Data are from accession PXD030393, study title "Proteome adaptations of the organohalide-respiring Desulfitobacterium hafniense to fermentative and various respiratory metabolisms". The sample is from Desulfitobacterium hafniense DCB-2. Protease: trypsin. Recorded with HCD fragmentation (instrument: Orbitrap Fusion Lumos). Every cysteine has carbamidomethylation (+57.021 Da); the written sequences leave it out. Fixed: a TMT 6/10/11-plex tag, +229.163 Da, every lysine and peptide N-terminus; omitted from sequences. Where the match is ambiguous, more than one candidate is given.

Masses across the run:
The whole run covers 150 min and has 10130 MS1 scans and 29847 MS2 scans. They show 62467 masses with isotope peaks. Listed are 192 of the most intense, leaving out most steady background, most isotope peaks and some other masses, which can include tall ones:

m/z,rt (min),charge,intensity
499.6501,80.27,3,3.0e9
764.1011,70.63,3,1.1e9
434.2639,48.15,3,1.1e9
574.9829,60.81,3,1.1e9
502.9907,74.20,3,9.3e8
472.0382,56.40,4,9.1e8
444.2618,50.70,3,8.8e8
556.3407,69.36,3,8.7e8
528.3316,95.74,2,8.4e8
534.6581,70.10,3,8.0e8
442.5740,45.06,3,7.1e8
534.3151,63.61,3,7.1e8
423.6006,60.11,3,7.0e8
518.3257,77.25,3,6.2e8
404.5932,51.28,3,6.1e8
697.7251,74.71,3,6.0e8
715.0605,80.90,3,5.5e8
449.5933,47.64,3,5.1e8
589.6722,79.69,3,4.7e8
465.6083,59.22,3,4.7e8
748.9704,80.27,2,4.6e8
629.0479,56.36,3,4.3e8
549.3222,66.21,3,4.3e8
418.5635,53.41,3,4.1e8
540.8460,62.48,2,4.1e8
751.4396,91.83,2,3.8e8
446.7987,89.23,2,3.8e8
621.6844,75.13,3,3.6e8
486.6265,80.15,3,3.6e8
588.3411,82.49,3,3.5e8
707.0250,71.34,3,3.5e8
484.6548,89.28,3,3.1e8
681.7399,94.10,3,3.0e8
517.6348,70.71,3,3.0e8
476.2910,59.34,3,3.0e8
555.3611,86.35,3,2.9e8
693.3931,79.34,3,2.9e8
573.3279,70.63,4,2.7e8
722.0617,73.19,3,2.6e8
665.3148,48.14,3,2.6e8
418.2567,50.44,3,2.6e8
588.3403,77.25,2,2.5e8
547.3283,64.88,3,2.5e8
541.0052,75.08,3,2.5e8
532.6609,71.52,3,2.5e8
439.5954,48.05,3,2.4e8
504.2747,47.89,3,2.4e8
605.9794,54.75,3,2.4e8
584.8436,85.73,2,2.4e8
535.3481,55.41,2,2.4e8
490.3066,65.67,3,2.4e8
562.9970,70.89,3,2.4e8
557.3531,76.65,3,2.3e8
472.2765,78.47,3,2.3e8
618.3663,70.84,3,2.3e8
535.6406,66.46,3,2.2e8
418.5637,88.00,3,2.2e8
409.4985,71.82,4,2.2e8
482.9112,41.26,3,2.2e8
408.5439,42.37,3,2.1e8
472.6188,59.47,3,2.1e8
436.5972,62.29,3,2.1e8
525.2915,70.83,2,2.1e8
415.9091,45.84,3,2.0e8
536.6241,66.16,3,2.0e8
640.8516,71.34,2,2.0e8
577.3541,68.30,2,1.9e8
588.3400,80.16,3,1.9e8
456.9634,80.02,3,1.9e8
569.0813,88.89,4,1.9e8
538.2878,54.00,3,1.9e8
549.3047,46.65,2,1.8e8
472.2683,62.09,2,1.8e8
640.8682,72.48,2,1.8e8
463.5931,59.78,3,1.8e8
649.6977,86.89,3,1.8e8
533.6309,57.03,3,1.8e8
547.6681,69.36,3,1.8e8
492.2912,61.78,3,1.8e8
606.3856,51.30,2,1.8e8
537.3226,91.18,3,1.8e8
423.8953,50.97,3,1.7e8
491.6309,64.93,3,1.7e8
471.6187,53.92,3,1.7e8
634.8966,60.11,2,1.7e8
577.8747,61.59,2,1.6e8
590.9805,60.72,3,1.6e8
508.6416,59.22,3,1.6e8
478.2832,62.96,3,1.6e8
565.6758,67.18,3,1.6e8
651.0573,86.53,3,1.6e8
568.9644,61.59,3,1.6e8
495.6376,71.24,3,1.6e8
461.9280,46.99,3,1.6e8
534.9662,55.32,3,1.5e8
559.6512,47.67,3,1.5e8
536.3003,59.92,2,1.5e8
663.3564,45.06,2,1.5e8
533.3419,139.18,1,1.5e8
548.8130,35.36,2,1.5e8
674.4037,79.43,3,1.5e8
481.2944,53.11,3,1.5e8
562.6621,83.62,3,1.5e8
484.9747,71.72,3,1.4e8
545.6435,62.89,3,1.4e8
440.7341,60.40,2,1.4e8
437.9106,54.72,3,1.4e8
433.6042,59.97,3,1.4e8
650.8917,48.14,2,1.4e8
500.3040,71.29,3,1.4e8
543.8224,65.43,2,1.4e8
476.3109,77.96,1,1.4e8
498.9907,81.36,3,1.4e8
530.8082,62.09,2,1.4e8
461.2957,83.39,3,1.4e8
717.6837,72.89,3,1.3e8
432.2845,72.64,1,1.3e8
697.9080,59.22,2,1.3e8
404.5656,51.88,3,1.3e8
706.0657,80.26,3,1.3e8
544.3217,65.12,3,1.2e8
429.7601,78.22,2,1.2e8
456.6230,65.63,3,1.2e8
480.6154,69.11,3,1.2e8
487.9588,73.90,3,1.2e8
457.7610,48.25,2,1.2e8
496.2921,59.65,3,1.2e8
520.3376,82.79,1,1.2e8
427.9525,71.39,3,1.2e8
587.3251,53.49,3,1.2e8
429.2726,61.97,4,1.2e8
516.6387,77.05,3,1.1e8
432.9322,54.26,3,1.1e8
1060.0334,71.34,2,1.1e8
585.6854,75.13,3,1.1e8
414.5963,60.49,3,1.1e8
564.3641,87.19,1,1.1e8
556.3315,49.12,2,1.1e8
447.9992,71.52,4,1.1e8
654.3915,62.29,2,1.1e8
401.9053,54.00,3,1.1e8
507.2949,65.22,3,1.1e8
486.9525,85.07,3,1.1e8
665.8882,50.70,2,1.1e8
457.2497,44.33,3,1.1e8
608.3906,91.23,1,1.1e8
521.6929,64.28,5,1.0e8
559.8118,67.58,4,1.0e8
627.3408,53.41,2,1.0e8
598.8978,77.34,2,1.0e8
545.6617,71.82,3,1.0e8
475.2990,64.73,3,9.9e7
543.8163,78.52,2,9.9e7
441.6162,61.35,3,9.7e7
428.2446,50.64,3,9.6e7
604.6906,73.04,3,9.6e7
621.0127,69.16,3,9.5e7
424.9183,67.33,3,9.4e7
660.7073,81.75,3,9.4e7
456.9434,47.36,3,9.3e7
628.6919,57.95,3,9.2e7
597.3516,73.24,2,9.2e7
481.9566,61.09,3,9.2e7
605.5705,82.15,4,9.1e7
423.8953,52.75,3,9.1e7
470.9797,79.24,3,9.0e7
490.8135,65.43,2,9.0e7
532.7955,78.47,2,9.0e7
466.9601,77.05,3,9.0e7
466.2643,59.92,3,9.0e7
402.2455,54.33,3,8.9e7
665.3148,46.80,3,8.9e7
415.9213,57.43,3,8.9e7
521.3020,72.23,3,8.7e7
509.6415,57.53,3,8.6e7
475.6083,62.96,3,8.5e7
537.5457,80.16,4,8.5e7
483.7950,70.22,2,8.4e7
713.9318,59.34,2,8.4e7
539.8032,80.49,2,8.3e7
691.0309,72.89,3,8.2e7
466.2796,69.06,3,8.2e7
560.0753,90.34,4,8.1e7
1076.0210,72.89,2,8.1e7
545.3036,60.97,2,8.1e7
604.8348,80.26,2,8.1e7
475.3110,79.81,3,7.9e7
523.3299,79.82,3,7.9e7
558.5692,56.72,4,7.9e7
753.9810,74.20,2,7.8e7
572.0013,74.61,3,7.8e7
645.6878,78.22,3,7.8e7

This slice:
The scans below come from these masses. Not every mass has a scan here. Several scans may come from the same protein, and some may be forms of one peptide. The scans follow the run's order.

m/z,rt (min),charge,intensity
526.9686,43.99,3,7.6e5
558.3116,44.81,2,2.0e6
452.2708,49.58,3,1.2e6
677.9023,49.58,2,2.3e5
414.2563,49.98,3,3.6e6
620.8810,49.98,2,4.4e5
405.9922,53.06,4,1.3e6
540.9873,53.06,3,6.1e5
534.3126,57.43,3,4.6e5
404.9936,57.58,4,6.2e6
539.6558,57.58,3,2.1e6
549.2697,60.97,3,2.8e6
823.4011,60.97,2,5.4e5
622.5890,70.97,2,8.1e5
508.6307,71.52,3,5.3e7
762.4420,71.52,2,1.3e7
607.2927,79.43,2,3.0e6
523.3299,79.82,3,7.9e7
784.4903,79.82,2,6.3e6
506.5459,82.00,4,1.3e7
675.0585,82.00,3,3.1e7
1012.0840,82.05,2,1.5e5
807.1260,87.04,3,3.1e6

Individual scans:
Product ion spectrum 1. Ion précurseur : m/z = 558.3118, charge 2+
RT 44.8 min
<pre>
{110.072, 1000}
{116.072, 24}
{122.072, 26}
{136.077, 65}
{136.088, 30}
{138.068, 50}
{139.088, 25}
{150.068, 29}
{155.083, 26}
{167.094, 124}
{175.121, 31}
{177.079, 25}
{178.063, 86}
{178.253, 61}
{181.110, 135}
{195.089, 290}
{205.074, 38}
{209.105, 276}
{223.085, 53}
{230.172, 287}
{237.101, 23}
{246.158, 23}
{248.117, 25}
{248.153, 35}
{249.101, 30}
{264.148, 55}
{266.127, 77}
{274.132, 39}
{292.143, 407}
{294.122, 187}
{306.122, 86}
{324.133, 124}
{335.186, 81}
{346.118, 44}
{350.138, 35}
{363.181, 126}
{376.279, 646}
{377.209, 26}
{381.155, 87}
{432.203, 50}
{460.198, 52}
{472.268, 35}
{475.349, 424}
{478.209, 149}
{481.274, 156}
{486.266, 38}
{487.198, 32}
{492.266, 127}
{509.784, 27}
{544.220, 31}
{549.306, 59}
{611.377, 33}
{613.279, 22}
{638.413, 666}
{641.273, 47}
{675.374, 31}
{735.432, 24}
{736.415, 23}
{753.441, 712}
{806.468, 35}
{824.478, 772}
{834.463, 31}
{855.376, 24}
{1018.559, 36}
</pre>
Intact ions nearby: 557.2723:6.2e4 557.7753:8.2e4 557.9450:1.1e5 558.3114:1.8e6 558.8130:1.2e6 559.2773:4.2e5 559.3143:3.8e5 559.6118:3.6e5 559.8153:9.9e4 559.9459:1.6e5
Candidate: no reliable match

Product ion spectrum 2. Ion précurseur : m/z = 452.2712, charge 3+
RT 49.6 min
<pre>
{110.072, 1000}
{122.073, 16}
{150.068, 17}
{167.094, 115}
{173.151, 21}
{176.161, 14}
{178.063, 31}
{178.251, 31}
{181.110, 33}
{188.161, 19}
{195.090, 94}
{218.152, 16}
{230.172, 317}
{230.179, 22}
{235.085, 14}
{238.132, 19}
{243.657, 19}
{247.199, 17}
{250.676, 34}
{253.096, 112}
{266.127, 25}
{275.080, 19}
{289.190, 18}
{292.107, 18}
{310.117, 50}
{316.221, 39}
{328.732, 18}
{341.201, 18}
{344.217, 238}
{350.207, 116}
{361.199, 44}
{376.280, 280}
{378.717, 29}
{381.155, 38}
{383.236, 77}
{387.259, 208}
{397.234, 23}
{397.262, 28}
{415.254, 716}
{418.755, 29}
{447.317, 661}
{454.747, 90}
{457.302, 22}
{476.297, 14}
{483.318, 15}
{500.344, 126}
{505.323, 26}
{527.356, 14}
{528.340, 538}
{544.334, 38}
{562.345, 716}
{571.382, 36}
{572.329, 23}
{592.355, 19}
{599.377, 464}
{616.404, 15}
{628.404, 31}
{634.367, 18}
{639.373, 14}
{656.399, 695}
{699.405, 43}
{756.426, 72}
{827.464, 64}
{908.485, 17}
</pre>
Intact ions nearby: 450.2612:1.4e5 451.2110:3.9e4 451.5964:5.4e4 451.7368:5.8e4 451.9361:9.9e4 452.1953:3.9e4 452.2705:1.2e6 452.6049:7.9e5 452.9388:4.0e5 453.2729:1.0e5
Candidate: NAIAGHDAK (99%)
Fragment matches:
376.280	y1
447.317	y2
562.345	y3
699.405	y4
350.207	y4^2+
756.426	y5
378.717	y5^2+
827.464	y6
344.217	b1
415.254	b2
528.340	b3
599.377	b4
656.399	b5
397.234	b6^2+
908.485	b7
454.747	b7^2+
544.334	y3-18
341.201	y4-18^2+
639.373	b5-17
316.221	a1
387.259	a2
500.344	a3
571.382	a4
628.404	a5
167.094	int(GH-28)
195.090	int(GH)
253.096	int(HD)
266.127	int(AGH)
310.117	int(GHD)
381.155	int(AGHD)
110.072	H immonium
230.172	cleaved tag

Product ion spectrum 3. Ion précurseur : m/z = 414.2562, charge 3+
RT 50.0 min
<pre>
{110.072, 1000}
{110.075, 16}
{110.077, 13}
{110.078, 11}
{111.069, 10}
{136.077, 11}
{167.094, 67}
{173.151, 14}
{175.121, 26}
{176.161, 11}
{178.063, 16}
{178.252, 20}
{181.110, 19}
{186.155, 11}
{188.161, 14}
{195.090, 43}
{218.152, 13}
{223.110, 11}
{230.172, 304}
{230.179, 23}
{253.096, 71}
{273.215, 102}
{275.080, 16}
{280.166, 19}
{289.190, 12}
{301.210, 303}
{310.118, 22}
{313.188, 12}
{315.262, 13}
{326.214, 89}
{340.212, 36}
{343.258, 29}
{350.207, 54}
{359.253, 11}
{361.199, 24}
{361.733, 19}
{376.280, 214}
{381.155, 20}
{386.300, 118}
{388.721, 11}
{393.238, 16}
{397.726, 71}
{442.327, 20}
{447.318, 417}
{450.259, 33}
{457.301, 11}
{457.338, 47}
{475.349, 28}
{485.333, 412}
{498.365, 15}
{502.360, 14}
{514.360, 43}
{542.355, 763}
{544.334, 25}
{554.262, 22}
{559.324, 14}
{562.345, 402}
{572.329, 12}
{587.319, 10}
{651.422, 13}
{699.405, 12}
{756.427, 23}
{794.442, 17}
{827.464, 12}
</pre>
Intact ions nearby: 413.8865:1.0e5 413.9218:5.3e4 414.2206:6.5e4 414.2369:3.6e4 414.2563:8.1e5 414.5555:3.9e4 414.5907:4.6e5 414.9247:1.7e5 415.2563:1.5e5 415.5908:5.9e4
Against scan 2, the neutral mass is about 114.05 Da lighter. The peaks in common include that scan's y1, y2, y3, y4, y4^2+, y5 and y6. Moved by the same mass, divided by the ion's charge: scan 2's b2 to 301.210 (b1 here), b4 to 485.333 (b3 here), b5 to 542.355 (b4 here), b6^2+ to 340.212 (b5^2+ here), b7 to 794.442 (b6 here).
Candidate: AIAGHDAK (99%)
Fragment matches:
376.280	y1
447.318	y2
562.345	y3
699.405	y4
350.207	y4^2+
756.427	y5
827.464	y6
301.210	b1
485.333	b3
542.355	b4
340.212	b5^2+
794.442	b6
397.726	b6^2+
359.253	y1-17
544.334	y3-18
388.721	b6-18^2+
273.215	a1
386.300	a2
457.338	a3
514.360	a4
167.094	int(GH-28)
195.090	int(GH)
253.096	int(HD)
310.118	int(GHD)
381.155	int(AGHD)
110.072	H immonium
230.172	cleaved tag

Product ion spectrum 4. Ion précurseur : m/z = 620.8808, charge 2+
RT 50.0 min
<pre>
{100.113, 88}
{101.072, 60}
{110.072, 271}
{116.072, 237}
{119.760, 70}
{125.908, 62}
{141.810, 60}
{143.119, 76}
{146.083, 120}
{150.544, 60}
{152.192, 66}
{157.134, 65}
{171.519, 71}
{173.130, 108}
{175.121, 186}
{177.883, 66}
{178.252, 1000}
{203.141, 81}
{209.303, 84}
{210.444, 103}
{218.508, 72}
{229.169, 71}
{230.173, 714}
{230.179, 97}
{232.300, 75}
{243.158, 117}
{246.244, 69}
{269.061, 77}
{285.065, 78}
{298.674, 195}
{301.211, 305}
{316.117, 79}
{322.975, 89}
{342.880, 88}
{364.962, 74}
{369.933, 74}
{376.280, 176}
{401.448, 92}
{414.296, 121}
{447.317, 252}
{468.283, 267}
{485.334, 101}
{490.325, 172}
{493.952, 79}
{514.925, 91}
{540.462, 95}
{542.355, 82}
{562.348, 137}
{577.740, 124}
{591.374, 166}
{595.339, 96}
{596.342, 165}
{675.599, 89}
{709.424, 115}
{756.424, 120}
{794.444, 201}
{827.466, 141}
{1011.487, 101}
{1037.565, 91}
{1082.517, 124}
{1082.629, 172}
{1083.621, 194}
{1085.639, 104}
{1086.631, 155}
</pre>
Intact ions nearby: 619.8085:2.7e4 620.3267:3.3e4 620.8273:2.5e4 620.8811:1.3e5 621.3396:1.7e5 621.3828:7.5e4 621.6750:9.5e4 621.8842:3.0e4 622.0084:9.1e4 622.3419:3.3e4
Same neutral mass as scan 3, in a different charge state and at about the same time. Shared peaks include that scan's b3, b4, b6, y1, y2, y3, y5 and y6.
Candidate: AIAGHDAK (99%)
Fragment matches:
376.280	y1
447.317	y2
562.348	y3
756.424	y5
827.466	y6
301.211	b1
414.296	b2
485.334	b3
542.355	b4
794.444	b6
110.072	H immonium
230.173	cleaved tag

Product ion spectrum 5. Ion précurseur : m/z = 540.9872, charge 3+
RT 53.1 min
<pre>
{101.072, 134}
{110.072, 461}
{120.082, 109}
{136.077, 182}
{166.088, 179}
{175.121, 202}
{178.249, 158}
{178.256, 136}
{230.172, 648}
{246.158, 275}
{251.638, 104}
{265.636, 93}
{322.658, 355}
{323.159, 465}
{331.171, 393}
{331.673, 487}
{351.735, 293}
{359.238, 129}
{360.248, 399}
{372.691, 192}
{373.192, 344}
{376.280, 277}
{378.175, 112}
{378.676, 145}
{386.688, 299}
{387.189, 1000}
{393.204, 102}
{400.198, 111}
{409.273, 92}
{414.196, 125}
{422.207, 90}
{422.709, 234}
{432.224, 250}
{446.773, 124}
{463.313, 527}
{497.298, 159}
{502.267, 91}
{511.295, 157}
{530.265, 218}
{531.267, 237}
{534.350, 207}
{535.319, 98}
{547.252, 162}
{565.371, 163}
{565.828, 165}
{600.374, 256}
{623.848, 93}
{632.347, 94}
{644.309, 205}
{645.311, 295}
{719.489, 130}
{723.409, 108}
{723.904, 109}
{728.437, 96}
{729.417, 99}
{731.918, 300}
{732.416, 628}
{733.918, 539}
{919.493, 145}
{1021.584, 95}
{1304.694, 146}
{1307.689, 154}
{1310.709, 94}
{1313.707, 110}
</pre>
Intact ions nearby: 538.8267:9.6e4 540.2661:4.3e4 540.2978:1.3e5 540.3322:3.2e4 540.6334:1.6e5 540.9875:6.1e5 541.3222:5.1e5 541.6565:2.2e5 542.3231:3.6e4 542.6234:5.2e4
Candidate: KDW(+3.99)EHSK (90%)
Fragment matches:
376.280	y1
463.313	y2
600.374	y3
729.417	y4
919.493	y5
351.735	b2^2+
446.773	b3^2+
1021.584	b4
511.295	b4^2+
110.072	H immonium
230.172	cleaved tag

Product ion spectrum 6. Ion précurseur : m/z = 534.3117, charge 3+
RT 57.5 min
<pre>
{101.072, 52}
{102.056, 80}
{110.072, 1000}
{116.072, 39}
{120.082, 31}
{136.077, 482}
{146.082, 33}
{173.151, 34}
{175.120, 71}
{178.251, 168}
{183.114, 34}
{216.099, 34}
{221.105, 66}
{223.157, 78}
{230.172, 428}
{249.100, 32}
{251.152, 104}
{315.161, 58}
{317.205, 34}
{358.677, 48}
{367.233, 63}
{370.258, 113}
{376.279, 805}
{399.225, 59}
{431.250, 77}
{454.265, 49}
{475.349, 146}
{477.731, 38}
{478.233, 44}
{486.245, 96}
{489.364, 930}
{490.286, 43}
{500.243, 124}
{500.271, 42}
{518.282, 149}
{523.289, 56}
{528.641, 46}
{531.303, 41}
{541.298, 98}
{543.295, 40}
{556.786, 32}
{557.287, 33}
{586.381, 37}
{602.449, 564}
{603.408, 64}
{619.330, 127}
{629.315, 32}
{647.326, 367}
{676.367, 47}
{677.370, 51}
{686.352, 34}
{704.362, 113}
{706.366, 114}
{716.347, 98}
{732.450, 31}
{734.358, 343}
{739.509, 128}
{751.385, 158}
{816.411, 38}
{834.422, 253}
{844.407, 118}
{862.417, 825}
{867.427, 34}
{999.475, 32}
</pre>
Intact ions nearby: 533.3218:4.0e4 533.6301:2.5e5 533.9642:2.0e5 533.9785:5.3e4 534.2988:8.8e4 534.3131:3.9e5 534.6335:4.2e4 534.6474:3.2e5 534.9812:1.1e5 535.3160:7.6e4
Candidate: SNSQ(+0.98)SQHLIK (99%)
Fragment matches:
376.279	y1
489.364	y2
602.449	y3
739.509	y4
370.258	y4^2+
317.205	b1
431.250	b2
518.282	b3
647.326	b4
734.358	b5
862.417	b6
999.475	b7
500.243	b7^2+
556.786	b8^2+
500.271	b3-18
629.315	b4-18
716.347	b5-18
844.407	b6-18
490.286	a3
619.330	a4
706.366	a5
834.422	a6
528.641	precursor-17^3+
216.099	int(SQ)
223.157	int(HL-28)
251.152	int(HL)
101.072	Q immonium
110.072	H immonium
230.172	cleaved tag
557.287	b8^2+ isotope

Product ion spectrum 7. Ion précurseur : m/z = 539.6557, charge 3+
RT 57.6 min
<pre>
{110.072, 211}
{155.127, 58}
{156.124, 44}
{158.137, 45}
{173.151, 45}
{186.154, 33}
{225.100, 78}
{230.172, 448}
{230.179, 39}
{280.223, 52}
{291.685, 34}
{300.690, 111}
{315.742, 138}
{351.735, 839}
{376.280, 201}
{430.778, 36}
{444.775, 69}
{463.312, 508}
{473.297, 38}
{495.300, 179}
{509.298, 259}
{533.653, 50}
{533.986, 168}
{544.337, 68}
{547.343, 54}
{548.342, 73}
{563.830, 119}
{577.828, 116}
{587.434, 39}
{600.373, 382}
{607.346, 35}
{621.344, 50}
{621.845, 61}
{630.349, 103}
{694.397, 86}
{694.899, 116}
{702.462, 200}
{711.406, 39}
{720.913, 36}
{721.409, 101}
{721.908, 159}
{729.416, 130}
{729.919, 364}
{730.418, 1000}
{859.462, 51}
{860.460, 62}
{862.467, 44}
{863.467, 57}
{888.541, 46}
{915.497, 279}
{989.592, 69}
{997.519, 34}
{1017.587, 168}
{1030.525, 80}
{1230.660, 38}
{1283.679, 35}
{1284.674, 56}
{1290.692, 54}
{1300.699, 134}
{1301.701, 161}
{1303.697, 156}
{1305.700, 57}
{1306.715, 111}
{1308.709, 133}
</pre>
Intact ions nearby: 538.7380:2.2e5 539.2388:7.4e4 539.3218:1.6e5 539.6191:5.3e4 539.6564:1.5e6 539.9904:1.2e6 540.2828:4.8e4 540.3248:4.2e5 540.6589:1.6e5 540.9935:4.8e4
Relative to scan 5, the neutral mass is about 3.99 Da lighter. The peaks in common include scan 5's b2^2+, y1, y2, y3 and y4. Moved by the same mass, divided by the ion's charge: scan 5's b3^2+ to 444.775, b4 to 1017.587, b4^2+ to 509.298, y5 to 915.497.
Candidate: KDWEHSK (99%)
Fragment matches:
376.280	y1
463.312	y2
600.373	y3
300.690	y3^2+
729.416	y4
915.497	y5
1030.525	y6
587.434	b1
702.462	b2
351.735	b2^2+
888.541	b3
444.775	b3^2+
1017.587	b4
509.298	b4^2+
577.828	b5^2+
621.344	b6^2+
291.685	y3-18^2+
711.406	y4-18
989.592	a4
533.653	precursor-18^3+
225.100	int(HS)
110.072	H immonium
230.172	cleaved tag
621.845	b6^2+ isotope

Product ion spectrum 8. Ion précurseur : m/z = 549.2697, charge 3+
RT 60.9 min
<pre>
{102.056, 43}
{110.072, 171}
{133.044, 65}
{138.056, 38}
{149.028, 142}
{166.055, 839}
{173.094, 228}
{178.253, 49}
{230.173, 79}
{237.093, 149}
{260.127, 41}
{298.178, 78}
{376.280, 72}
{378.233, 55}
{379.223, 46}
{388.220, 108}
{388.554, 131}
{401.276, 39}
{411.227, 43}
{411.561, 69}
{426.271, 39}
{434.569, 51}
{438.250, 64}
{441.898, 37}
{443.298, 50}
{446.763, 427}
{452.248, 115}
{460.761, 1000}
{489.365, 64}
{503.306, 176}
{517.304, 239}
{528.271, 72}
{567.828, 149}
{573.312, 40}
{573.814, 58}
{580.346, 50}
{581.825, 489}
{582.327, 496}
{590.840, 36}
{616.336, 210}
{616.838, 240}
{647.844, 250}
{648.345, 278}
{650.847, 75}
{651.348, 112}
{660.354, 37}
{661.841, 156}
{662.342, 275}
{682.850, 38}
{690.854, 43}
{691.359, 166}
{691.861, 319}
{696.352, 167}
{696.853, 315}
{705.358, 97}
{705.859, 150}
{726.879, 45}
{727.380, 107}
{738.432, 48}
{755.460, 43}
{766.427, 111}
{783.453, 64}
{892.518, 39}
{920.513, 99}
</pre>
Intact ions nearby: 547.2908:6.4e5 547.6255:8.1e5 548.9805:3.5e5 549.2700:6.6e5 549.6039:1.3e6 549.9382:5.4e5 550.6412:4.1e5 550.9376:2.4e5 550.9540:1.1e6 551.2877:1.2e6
Candidate: GRPGWHIECSAM(+15.99) (99%)
Fragment matches:
166.055	y1
237.093	y2
443.298	b2
783.453	b5
920.513	b6
460.761	b6^2+
517.304	b7^2+
581.825	b8^2+
661.841	b9^2+
705.358	b10^2+
173.094	y2-64
260.127	y3-64
426.271	b2-17
580.346	b4-17
766.427	b5-17
452.248	b6-17^2+
573.312	b8-17^2+
696.352	b10-18^2+
755.460	a5
892.518	a6
102.056	E immonium
110.072	H immonium
133.044	C(cam) immonium
230.173	cleaved tag
582.327	b8^2+ isotope
705.859	b10^2+ isotope

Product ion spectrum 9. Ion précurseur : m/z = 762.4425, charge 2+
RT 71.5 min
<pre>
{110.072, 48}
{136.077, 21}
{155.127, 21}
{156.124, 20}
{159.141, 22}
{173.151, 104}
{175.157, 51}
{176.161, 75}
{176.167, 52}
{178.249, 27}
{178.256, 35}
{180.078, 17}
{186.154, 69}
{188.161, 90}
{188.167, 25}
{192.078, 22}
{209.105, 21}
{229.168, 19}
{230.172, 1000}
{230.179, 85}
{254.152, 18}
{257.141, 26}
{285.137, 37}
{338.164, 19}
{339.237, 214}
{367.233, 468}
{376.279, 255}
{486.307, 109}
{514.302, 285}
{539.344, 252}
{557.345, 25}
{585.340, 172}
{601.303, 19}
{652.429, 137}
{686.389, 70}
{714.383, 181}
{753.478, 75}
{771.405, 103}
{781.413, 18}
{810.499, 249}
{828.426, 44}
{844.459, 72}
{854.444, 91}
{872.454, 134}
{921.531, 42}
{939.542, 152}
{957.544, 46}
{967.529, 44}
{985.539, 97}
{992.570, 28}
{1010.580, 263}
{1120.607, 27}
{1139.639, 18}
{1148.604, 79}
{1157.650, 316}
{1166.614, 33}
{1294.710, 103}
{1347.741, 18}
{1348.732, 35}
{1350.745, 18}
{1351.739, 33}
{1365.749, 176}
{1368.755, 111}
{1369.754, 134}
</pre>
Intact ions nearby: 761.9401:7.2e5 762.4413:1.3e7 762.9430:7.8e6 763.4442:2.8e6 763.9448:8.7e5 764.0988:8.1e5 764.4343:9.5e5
Candidate: HFAEGTLYK (99%)
Fragment matches:
376.279	y1
539.344	y2
652.429	y3
753.478	y4
810.499	y5
939.542	y6
1010.580	y7
1157.650	y8
367.233	b1
514.302	b2
585.340	b3
714.383	b4
771.405	b5
872.454	b6
985.539	b7
1148.604	b8
921.531	y6-18
992.570	y7-18
1139.639	y8-18
854.444	b6-18
967.529	b7-18
339.237	a1
486.307	a2
557.345	a3
686.389	a4
844.459	a6
957.544	a7
1120.607	a8
110.072	H immonium
136.077	Y immonium
230.172	cleaved tag

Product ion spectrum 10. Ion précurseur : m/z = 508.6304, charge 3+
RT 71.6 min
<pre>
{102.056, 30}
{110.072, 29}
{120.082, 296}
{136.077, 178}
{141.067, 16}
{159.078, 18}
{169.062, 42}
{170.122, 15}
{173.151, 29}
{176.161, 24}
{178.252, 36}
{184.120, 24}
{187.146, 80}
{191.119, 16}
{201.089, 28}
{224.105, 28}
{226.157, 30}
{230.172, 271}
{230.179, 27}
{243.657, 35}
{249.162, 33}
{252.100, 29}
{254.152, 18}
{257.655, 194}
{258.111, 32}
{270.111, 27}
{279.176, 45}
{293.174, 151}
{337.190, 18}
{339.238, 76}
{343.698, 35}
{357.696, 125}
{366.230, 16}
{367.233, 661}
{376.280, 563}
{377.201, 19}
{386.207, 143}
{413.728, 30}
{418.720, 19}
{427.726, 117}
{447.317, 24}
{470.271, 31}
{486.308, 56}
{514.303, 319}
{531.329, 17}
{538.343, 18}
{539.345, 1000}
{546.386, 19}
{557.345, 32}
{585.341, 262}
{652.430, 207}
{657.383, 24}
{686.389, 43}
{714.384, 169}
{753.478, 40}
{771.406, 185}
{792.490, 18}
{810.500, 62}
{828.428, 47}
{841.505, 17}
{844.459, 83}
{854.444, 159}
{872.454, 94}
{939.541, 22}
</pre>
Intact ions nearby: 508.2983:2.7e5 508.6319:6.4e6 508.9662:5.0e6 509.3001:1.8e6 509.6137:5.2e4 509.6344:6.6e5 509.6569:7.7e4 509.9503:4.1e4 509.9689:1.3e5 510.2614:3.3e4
The same neutral mass as scan 9, at another charge and at about the same time. Recurring here: that scan's b5, b6, y1, y2, y3, y4, y5 and y6.
Candidate: HFAEGTLYK (99%)
Fragment matches:
376.280	y1
539.345	y2
652.430	y3
753.478	y4
810.500	y5
939.541	y6
470.271	y6^2+
367.233	b1
184.120	b1^2+
514.303	b2
257.655	b2^2+
585.341	b3
293.174	b3^2+
714.384	b4
357.696	b4^2+
771.406	b5
386.207	b5^2+
872.454	b6
792.490	y5-18
377.201	b5-18^2+
854.444	b6-18
427.726	b6-18^2+
339.238	a1
486.308	a2
557.345	a3
686.389	a4
844.459	a6
141.067	int(GT-18)
159.078	int(GT)
201.089	int(AE)
258.111	int(AEG)
102.056	E immonium
110.072	H immonium
120.082	F immonium
136.077	Y immonium
230.172	cleaved tag

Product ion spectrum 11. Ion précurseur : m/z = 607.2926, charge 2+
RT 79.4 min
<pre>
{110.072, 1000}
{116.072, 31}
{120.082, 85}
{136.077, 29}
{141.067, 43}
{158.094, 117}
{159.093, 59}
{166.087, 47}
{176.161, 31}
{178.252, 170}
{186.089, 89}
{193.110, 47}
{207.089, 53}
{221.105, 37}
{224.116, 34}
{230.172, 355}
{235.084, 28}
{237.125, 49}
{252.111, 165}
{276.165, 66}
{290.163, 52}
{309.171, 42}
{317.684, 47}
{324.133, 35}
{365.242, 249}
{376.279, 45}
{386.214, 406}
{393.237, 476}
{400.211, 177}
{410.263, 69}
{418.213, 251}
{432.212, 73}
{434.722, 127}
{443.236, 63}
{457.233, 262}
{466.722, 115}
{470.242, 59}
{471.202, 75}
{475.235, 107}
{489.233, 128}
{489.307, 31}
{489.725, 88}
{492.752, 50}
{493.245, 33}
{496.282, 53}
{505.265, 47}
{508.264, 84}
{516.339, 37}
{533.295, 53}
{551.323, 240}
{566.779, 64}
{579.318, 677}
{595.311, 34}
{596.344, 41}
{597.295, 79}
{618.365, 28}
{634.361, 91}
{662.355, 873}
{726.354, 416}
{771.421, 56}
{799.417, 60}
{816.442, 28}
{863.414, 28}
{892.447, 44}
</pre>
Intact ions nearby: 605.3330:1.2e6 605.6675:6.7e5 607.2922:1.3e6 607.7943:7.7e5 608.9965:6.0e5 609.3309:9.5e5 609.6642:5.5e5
Candidate: YWM(+15.99)HNAF (98%)
Fragment matches:
166.087	y1
237.125	y2
393.237	b1
579.318	b2
726.354	b3
863.414	b4
432.212	b4^2+
489.233	b5^2+
471.202	y4-17
662.355	b3-64
799.417	b4-64
365.242	a1
551.323	a2
158.094	int(NA-28)
186.089	int(NA)
224.116	int(HN-28)
252.111	int(HN)
110.072	H immonium
120.082	F immonium
136.077	Y immonium
159.093	W immonium
230.172	cleaved tag

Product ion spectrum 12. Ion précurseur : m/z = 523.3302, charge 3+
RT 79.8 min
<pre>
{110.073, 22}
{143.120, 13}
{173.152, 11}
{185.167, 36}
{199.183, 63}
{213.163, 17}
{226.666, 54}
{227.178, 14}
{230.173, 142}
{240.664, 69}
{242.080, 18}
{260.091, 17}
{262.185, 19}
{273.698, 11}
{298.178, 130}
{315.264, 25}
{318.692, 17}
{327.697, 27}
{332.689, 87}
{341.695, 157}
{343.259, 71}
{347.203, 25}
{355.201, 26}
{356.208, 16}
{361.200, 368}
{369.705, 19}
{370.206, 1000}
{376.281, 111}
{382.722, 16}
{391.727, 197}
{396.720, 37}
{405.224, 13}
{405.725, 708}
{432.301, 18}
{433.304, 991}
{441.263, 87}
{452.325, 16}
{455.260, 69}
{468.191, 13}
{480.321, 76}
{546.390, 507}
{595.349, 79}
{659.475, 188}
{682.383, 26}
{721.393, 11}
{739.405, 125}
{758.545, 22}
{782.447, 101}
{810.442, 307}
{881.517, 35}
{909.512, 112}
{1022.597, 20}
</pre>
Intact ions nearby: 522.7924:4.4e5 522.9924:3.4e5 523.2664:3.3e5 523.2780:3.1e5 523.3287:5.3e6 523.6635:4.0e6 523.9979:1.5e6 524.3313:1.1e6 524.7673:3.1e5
Candidate: LHDSGAVLLGK (99%)
Fragment matches:
376.281	y1
433.304	y2
546.390	y3
273.698	y3^2+
659.475	y4
758.545	y5
343.259	b1
480.321	b2
240.664	b2^2+
595.349	b3
298.178	b3^2+
682.383	b4
341.695	b4^2+
739.405	b5
370.206	b5^2+
810.442	b6
405.725	b6^2+
909.512	b7
455.260	b7^2+
1022.597	b8
332.689	b4-18^2+
721.393	b5-18
361.200	b5-18^2+
396.720	b6-18^2+
315.264	a1
452.325	a2
782.447	a6
881.517	a7
185.167	int(VL-28)
199.183	int(LL-28)
213.163	int(VL)
227.178	int(LL)
242.080	int(DSG-18)
260.091	int(DSG)
110.073	H immonium
230.173	cleaved tag

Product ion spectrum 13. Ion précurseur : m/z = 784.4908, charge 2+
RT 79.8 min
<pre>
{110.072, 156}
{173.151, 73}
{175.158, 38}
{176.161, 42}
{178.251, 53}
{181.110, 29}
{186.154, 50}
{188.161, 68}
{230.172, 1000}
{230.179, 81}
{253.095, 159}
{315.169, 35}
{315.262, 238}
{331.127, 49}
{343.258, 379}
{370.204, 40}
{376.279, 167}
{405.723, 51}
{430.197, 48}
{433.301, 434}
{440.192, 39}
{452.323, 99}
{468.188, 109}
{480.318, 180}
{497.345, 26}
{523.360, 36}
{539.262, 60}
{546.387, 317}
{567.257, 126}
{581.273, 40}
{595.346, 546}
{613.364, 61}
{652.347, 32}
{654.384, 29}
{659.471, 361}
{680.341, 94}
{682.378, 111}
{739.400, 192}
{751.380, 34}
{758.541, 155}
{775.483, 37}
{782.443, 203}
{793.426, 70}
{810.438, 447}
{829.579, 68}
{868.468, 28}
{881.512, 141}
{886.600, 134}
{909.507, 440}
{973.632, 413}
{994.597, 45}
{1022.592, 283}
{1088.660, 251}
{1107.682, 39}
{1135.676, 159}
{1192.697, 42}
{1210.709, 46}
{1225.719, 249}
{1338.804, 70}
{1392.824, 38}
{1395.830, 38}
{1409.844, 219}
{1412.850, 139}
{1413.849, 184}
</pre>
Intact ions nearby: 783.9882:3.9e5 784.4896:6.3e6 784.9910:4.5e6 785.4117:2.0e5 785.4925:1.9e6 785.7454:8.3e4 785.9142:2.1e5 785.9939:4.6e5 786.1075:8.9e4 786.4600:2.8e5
Same neutral mass as scan 12, in a different charge state and at about the same time. Recurring here: that scan's b6^2+, b7, b8, y1, y2, y3, y4 and y5.
Candidate: LHDSGAVLLGK (99%)
Fragment matches:
376.279	y1
433.301	y2
546.387	y3
659.471	y4
758.541	y5
829.579	y6
886.600	y7
973.632	y8
1088.660	y9
1225.719	y10
613.364	y10^2+
343.258	b1
480.318	b2
595.346	b3
682.378	b4
739.400	b5
370.204	b5^2+
810.438	b6
405.723	b6^2+
909.507	b7
1022.592	b8
1135.676	b9
1192.697	b10
315.262	a1
452.323	a2
654.384	a4
782.443	a6
881.512	a7
994.597	a8
1107.682	a9
775.483	precursor-18^2+
253.095	int(HD)
315.169	int(SGAV)
331.127	int(DSGA)
110.072	H immonium
230.172	cleaved tag

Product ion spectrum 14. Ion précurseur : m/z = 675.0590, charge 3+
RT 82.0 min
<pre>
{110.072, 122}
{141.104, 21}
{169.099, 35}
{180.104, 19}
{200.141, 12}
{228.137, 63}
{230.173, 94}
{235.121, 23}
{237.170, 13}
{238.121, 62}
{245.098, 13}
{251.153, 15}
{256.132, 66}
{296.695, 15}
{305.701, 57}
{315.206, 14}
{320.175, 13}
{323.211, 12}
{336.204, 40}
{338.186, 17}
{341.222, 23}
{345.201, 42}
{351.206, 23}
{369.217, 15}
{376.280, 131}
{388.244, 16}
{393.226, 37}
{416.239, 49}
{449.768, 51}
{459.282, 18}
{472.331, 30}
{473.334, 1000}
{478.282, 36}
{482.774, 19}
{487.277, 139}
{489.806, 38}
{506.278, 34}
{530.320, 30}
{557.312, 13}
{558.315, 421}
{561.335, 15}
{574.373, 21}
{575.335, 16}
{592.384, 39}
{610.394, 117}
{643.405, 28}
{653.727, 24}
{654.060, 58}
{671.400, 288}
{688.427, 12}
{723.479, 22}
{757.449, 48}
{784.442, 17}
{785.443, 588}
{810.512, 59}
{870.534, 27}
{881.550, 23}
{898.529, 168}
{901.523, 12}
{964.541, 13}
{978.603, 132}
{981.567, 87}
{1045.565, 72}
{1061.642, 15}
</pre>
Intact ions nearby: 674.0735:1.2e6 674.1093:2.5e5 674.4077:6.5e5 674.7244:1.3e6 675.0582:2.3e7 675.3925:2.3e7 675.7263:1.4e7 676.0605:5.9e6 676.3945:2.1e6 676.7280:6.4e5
Candidate: DAAALNLM(+15.99)PASIHPK (99%)
Fragment matches:
376.280	y1
473.334	y2
237.170	y2^2+
610.394	y3
305.701	y3^2+
723.479	y4
810.512	y5
881.550	y6
978.603	y7
489.806	y7^2+
345.201	b1
416.239	b2
487.277	b3
558.315	b4
671.400	b5
785.443	b6
898.529	b7
1045.565	b8
592.384	y3-18
1061.642	y8-64
981.567	b8-64
388.244	a2
459.282	a3
530.320	a4
643.405	a5
757.449	a6
870.534	a7
653.727	precursor-64^3+
141.104	int(PA-28)
169.099	int(PA)
200.141	int(LN-28)
228.137	int(LN)
235.121	int(HP)
238.121	int(PAS-18)
245.098	int(M(+15.99)P)
251.153	int(IH)
256.132	int(PAS)
320.175	int(SIH-18)
338.186	int(SIH)
341.222	int(LNL)
369.217	int(PASI)
506.278	int(PASIH)
110.072	H immonium
230.173	cleaved tag

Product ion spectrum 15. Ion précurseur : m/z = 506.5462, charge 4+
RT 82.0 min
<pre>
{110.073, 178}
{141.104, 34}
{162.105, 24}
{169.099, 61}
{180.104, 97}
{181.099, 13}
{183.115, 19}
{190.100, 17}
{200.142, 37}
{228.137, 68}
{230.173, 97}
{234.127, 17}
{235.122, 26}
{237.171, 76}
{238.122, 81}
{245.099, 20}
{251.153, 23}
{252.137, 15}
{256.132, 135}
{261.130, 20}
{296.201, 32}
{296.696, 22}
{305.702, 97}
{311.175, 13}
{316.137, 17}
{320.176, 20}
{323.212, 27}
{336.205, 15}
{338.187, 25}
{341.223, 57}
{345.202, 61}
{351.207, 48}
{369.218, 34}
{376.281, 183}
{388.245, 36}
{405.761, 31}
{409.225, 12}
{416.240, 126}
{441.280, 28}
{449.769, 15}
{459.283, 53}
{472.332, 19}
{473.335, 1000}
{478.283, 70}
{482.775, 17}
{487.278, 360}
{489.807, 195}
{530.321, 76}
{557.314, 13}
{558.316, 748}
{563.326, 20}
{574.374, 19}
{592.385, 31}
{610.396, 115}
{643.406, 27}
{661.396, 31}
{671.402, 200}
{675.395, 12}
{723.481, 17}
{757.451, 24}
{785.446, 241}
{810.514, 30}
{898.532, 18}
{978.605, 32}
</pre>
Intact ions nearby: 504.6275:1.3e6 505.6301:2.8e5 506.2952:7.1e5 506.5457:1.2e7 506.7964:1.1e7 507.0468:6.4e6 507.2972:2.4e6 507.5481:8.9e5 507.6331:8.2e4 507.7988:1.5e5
The same neutral mass as scan 14, in a different charge state and at about the same time. The peaks in common include scan 14's y2, y2^2+, y3, y3^2+, y4, y5, y7 and y7^2+.
Candidate: DAAALNLM(+15.99)PASIHPK (99%)
Fragment matches:
376.281	y1
473.335	y2
237.171	y2^2+
610.396	y3
305.702	y3^2+
723.481	y4
810.514	y5
405.761	y5^2+
441.280	y6^2+
978.605	y7
489.807	y7^2+
563.326	y8^2+
345.202	b1
416.240	b2
487.278	b3
558.316	b4
671.402	b5
785.446	b6
898.532	b7
592.385	y3-18
388.245	a2
459.283	a3
530.321	a4
643.406	a5
757.451	a6
141.104	int(PA-28)
169.099	int(PA)
200.142	int(LN-28)
228.137	int(LN)
235.122	int(HP)
238.122	int(PAS-18)
245.099	int(M(+15.99)P)
251.153	int(IH)
256.132	int(PAS)
261.130	int(LM(+15.99))
316.137	int(M(+15.99)PA)
320.176	int(SIH-18)
338.187	int(SIH)
341.223	int(LNL)
369.218	int(PASI)
409.225	int(ASIH)
110.073	H immonium
230.173	cleaved tag

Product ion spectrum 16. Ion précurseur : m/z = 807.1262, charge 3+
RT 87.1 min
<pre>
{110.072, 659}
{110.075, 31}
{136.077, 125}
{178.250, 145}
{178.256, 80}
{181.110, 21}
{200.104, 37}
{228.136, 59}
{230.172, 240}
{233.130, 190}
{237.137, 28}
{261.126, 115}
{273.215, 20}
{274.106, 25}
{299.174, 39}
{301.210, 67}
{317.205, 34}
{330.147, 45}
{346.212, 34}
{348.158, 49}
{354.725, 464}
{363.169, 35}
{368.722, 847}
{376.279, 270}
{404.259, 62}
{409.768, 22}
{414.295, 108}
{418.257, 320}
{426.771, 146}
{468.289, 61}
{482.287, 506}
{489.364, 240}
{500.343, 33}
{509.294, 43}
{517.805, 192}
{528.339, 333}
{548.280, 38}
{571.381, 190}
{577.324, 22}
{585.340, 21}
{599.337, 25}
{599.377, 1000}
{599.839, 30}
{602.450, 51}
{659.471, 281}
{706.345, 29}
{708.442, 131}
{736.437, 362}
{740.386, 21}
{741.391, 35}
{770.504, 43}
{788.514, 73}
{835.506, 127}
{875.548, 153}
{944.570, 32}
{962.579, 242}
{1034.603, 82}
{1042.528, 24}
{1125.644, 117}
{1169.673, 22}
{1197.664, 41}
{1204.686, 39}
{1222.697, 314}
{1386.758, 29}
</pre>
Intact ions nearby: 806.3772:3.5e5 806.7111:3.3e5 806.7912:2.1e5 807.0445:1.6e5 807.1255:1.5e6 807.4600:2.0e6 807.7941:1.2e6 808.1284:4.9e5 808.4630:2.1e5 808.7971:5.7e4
Candidate: AINAHVQAYPYSSEGLLK (99%)
Fragment matches:
376.279	y1
489.364	y2
602.450	y3
659.471	y4
788.514	y5
875.548	y6
962.579	y7
1125.644	y8
1222.697	y9
301.210	b1
414.295	b2
528.339	b3
599.377	b4
736.437	b5
368.722	b5^2+
835.506	b6
418.257	b6^2+
482.287	b7^2+
1034.603	b8
517.805	b8^2+
1197.664	b9
599.337	b9^2+
770.504	y5-18
944.570	y7-18
1204.686	y9-18
509.294	b8-17^2+
273.215	a1
500.343	a3
571.381	a4
708.442	a5
1169.673	a9
200.104	int(QA)
228.136	int(IN)
233.130	int(YP-28)
237.137	int(HV)
261.126	int(YP)
274.106	int(SEG)
299.174	int(INA)
330.147	int(PYS-18)
348.158	int(PYS)
363.169	int(QAY)
110.072	H immonium
136.077	Y immonium
230.172	cleaved tag
599.839	b9^2+ isotope

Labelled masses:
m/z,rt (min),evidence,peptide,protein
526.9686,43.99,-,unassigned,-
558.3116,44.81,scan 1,unassigned,-
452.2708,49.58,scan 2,NAIAGHDAK,gatA
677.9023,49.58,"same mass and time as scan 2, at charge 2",NAIAGHDAK,gatA
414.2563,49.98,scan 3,AIAGHDAK,gatA
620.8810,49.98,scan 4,AIAGHDAK,gatA
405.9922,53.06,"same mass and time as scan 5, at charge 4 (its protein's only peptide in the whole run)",KDW(+3.99)EHSK,Radical SAM domain protein (B8FUS6) (rests on one peptide)
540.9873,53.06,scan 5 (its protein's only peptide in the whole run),KDW(+3.99)EHSK,Radical SAM domain protein (B8FUS6) (rests on one peptide)
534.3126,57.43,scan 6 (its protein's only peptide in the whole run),SNSQ(+0.98)SQHLIK,Mg2 transporter protein CorA family protein (B8FQ51) (rests on one peptide)
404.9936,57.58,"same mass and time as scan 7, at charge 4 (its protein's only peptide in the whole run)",KDWEHSK,Radical SAM domain protein (B8FUS6) (rests on one peptide)
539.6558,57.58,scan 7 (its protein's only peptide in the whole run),KDWEHSK,Radical SAM domain protein (B8FUS6) (rests on one peptide)
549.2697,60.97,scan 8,GRPGWHIECSAM(+15.99),cysS
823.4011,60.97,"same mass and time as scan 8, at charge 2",GRPGWHIECSAM(+15.99),cysS
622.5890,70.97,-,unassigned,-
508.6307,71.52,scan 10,HFAEGTLYK,gatA
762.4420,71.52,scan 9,HFAEGTLYK,gatA
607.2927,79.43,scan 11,YWM(+15.99)HNAF,cysS
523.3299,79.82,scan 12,LHDSGAVLLGK,gatA
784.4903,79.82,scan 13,LHDSGAVLLGK,gatA
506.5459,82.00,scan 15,DAAALNLM(+15.99)PASIHPK,cysS
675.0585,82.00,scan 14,DAAALNLM(+15.99)PASIHPK,cysS
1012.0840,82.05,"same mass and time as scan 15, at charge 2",DAAALNLM(+15.99)PASIHPK,cysS
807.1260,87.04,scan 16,AINAHVQAYPYSSEGLLK,cysS

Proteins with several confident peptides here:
- Scans 2, 3, 4, 9, 10, 12 and 13: 4 peptides of Glutamyl-tRNA(Gln) amidotransferase subunit A (gatA, B8FP46). These scans cover residues 111-121, 228-236 and 459-467 of its 491 residues.
- Scans 8, 11, 14, 15 and 16: 4 peptides of Cysteine--tRNA ligase (cysS, B8G1U2). These scans cover residues 100-114, 201-212, 254-260 and 381-398 of its 477 residues.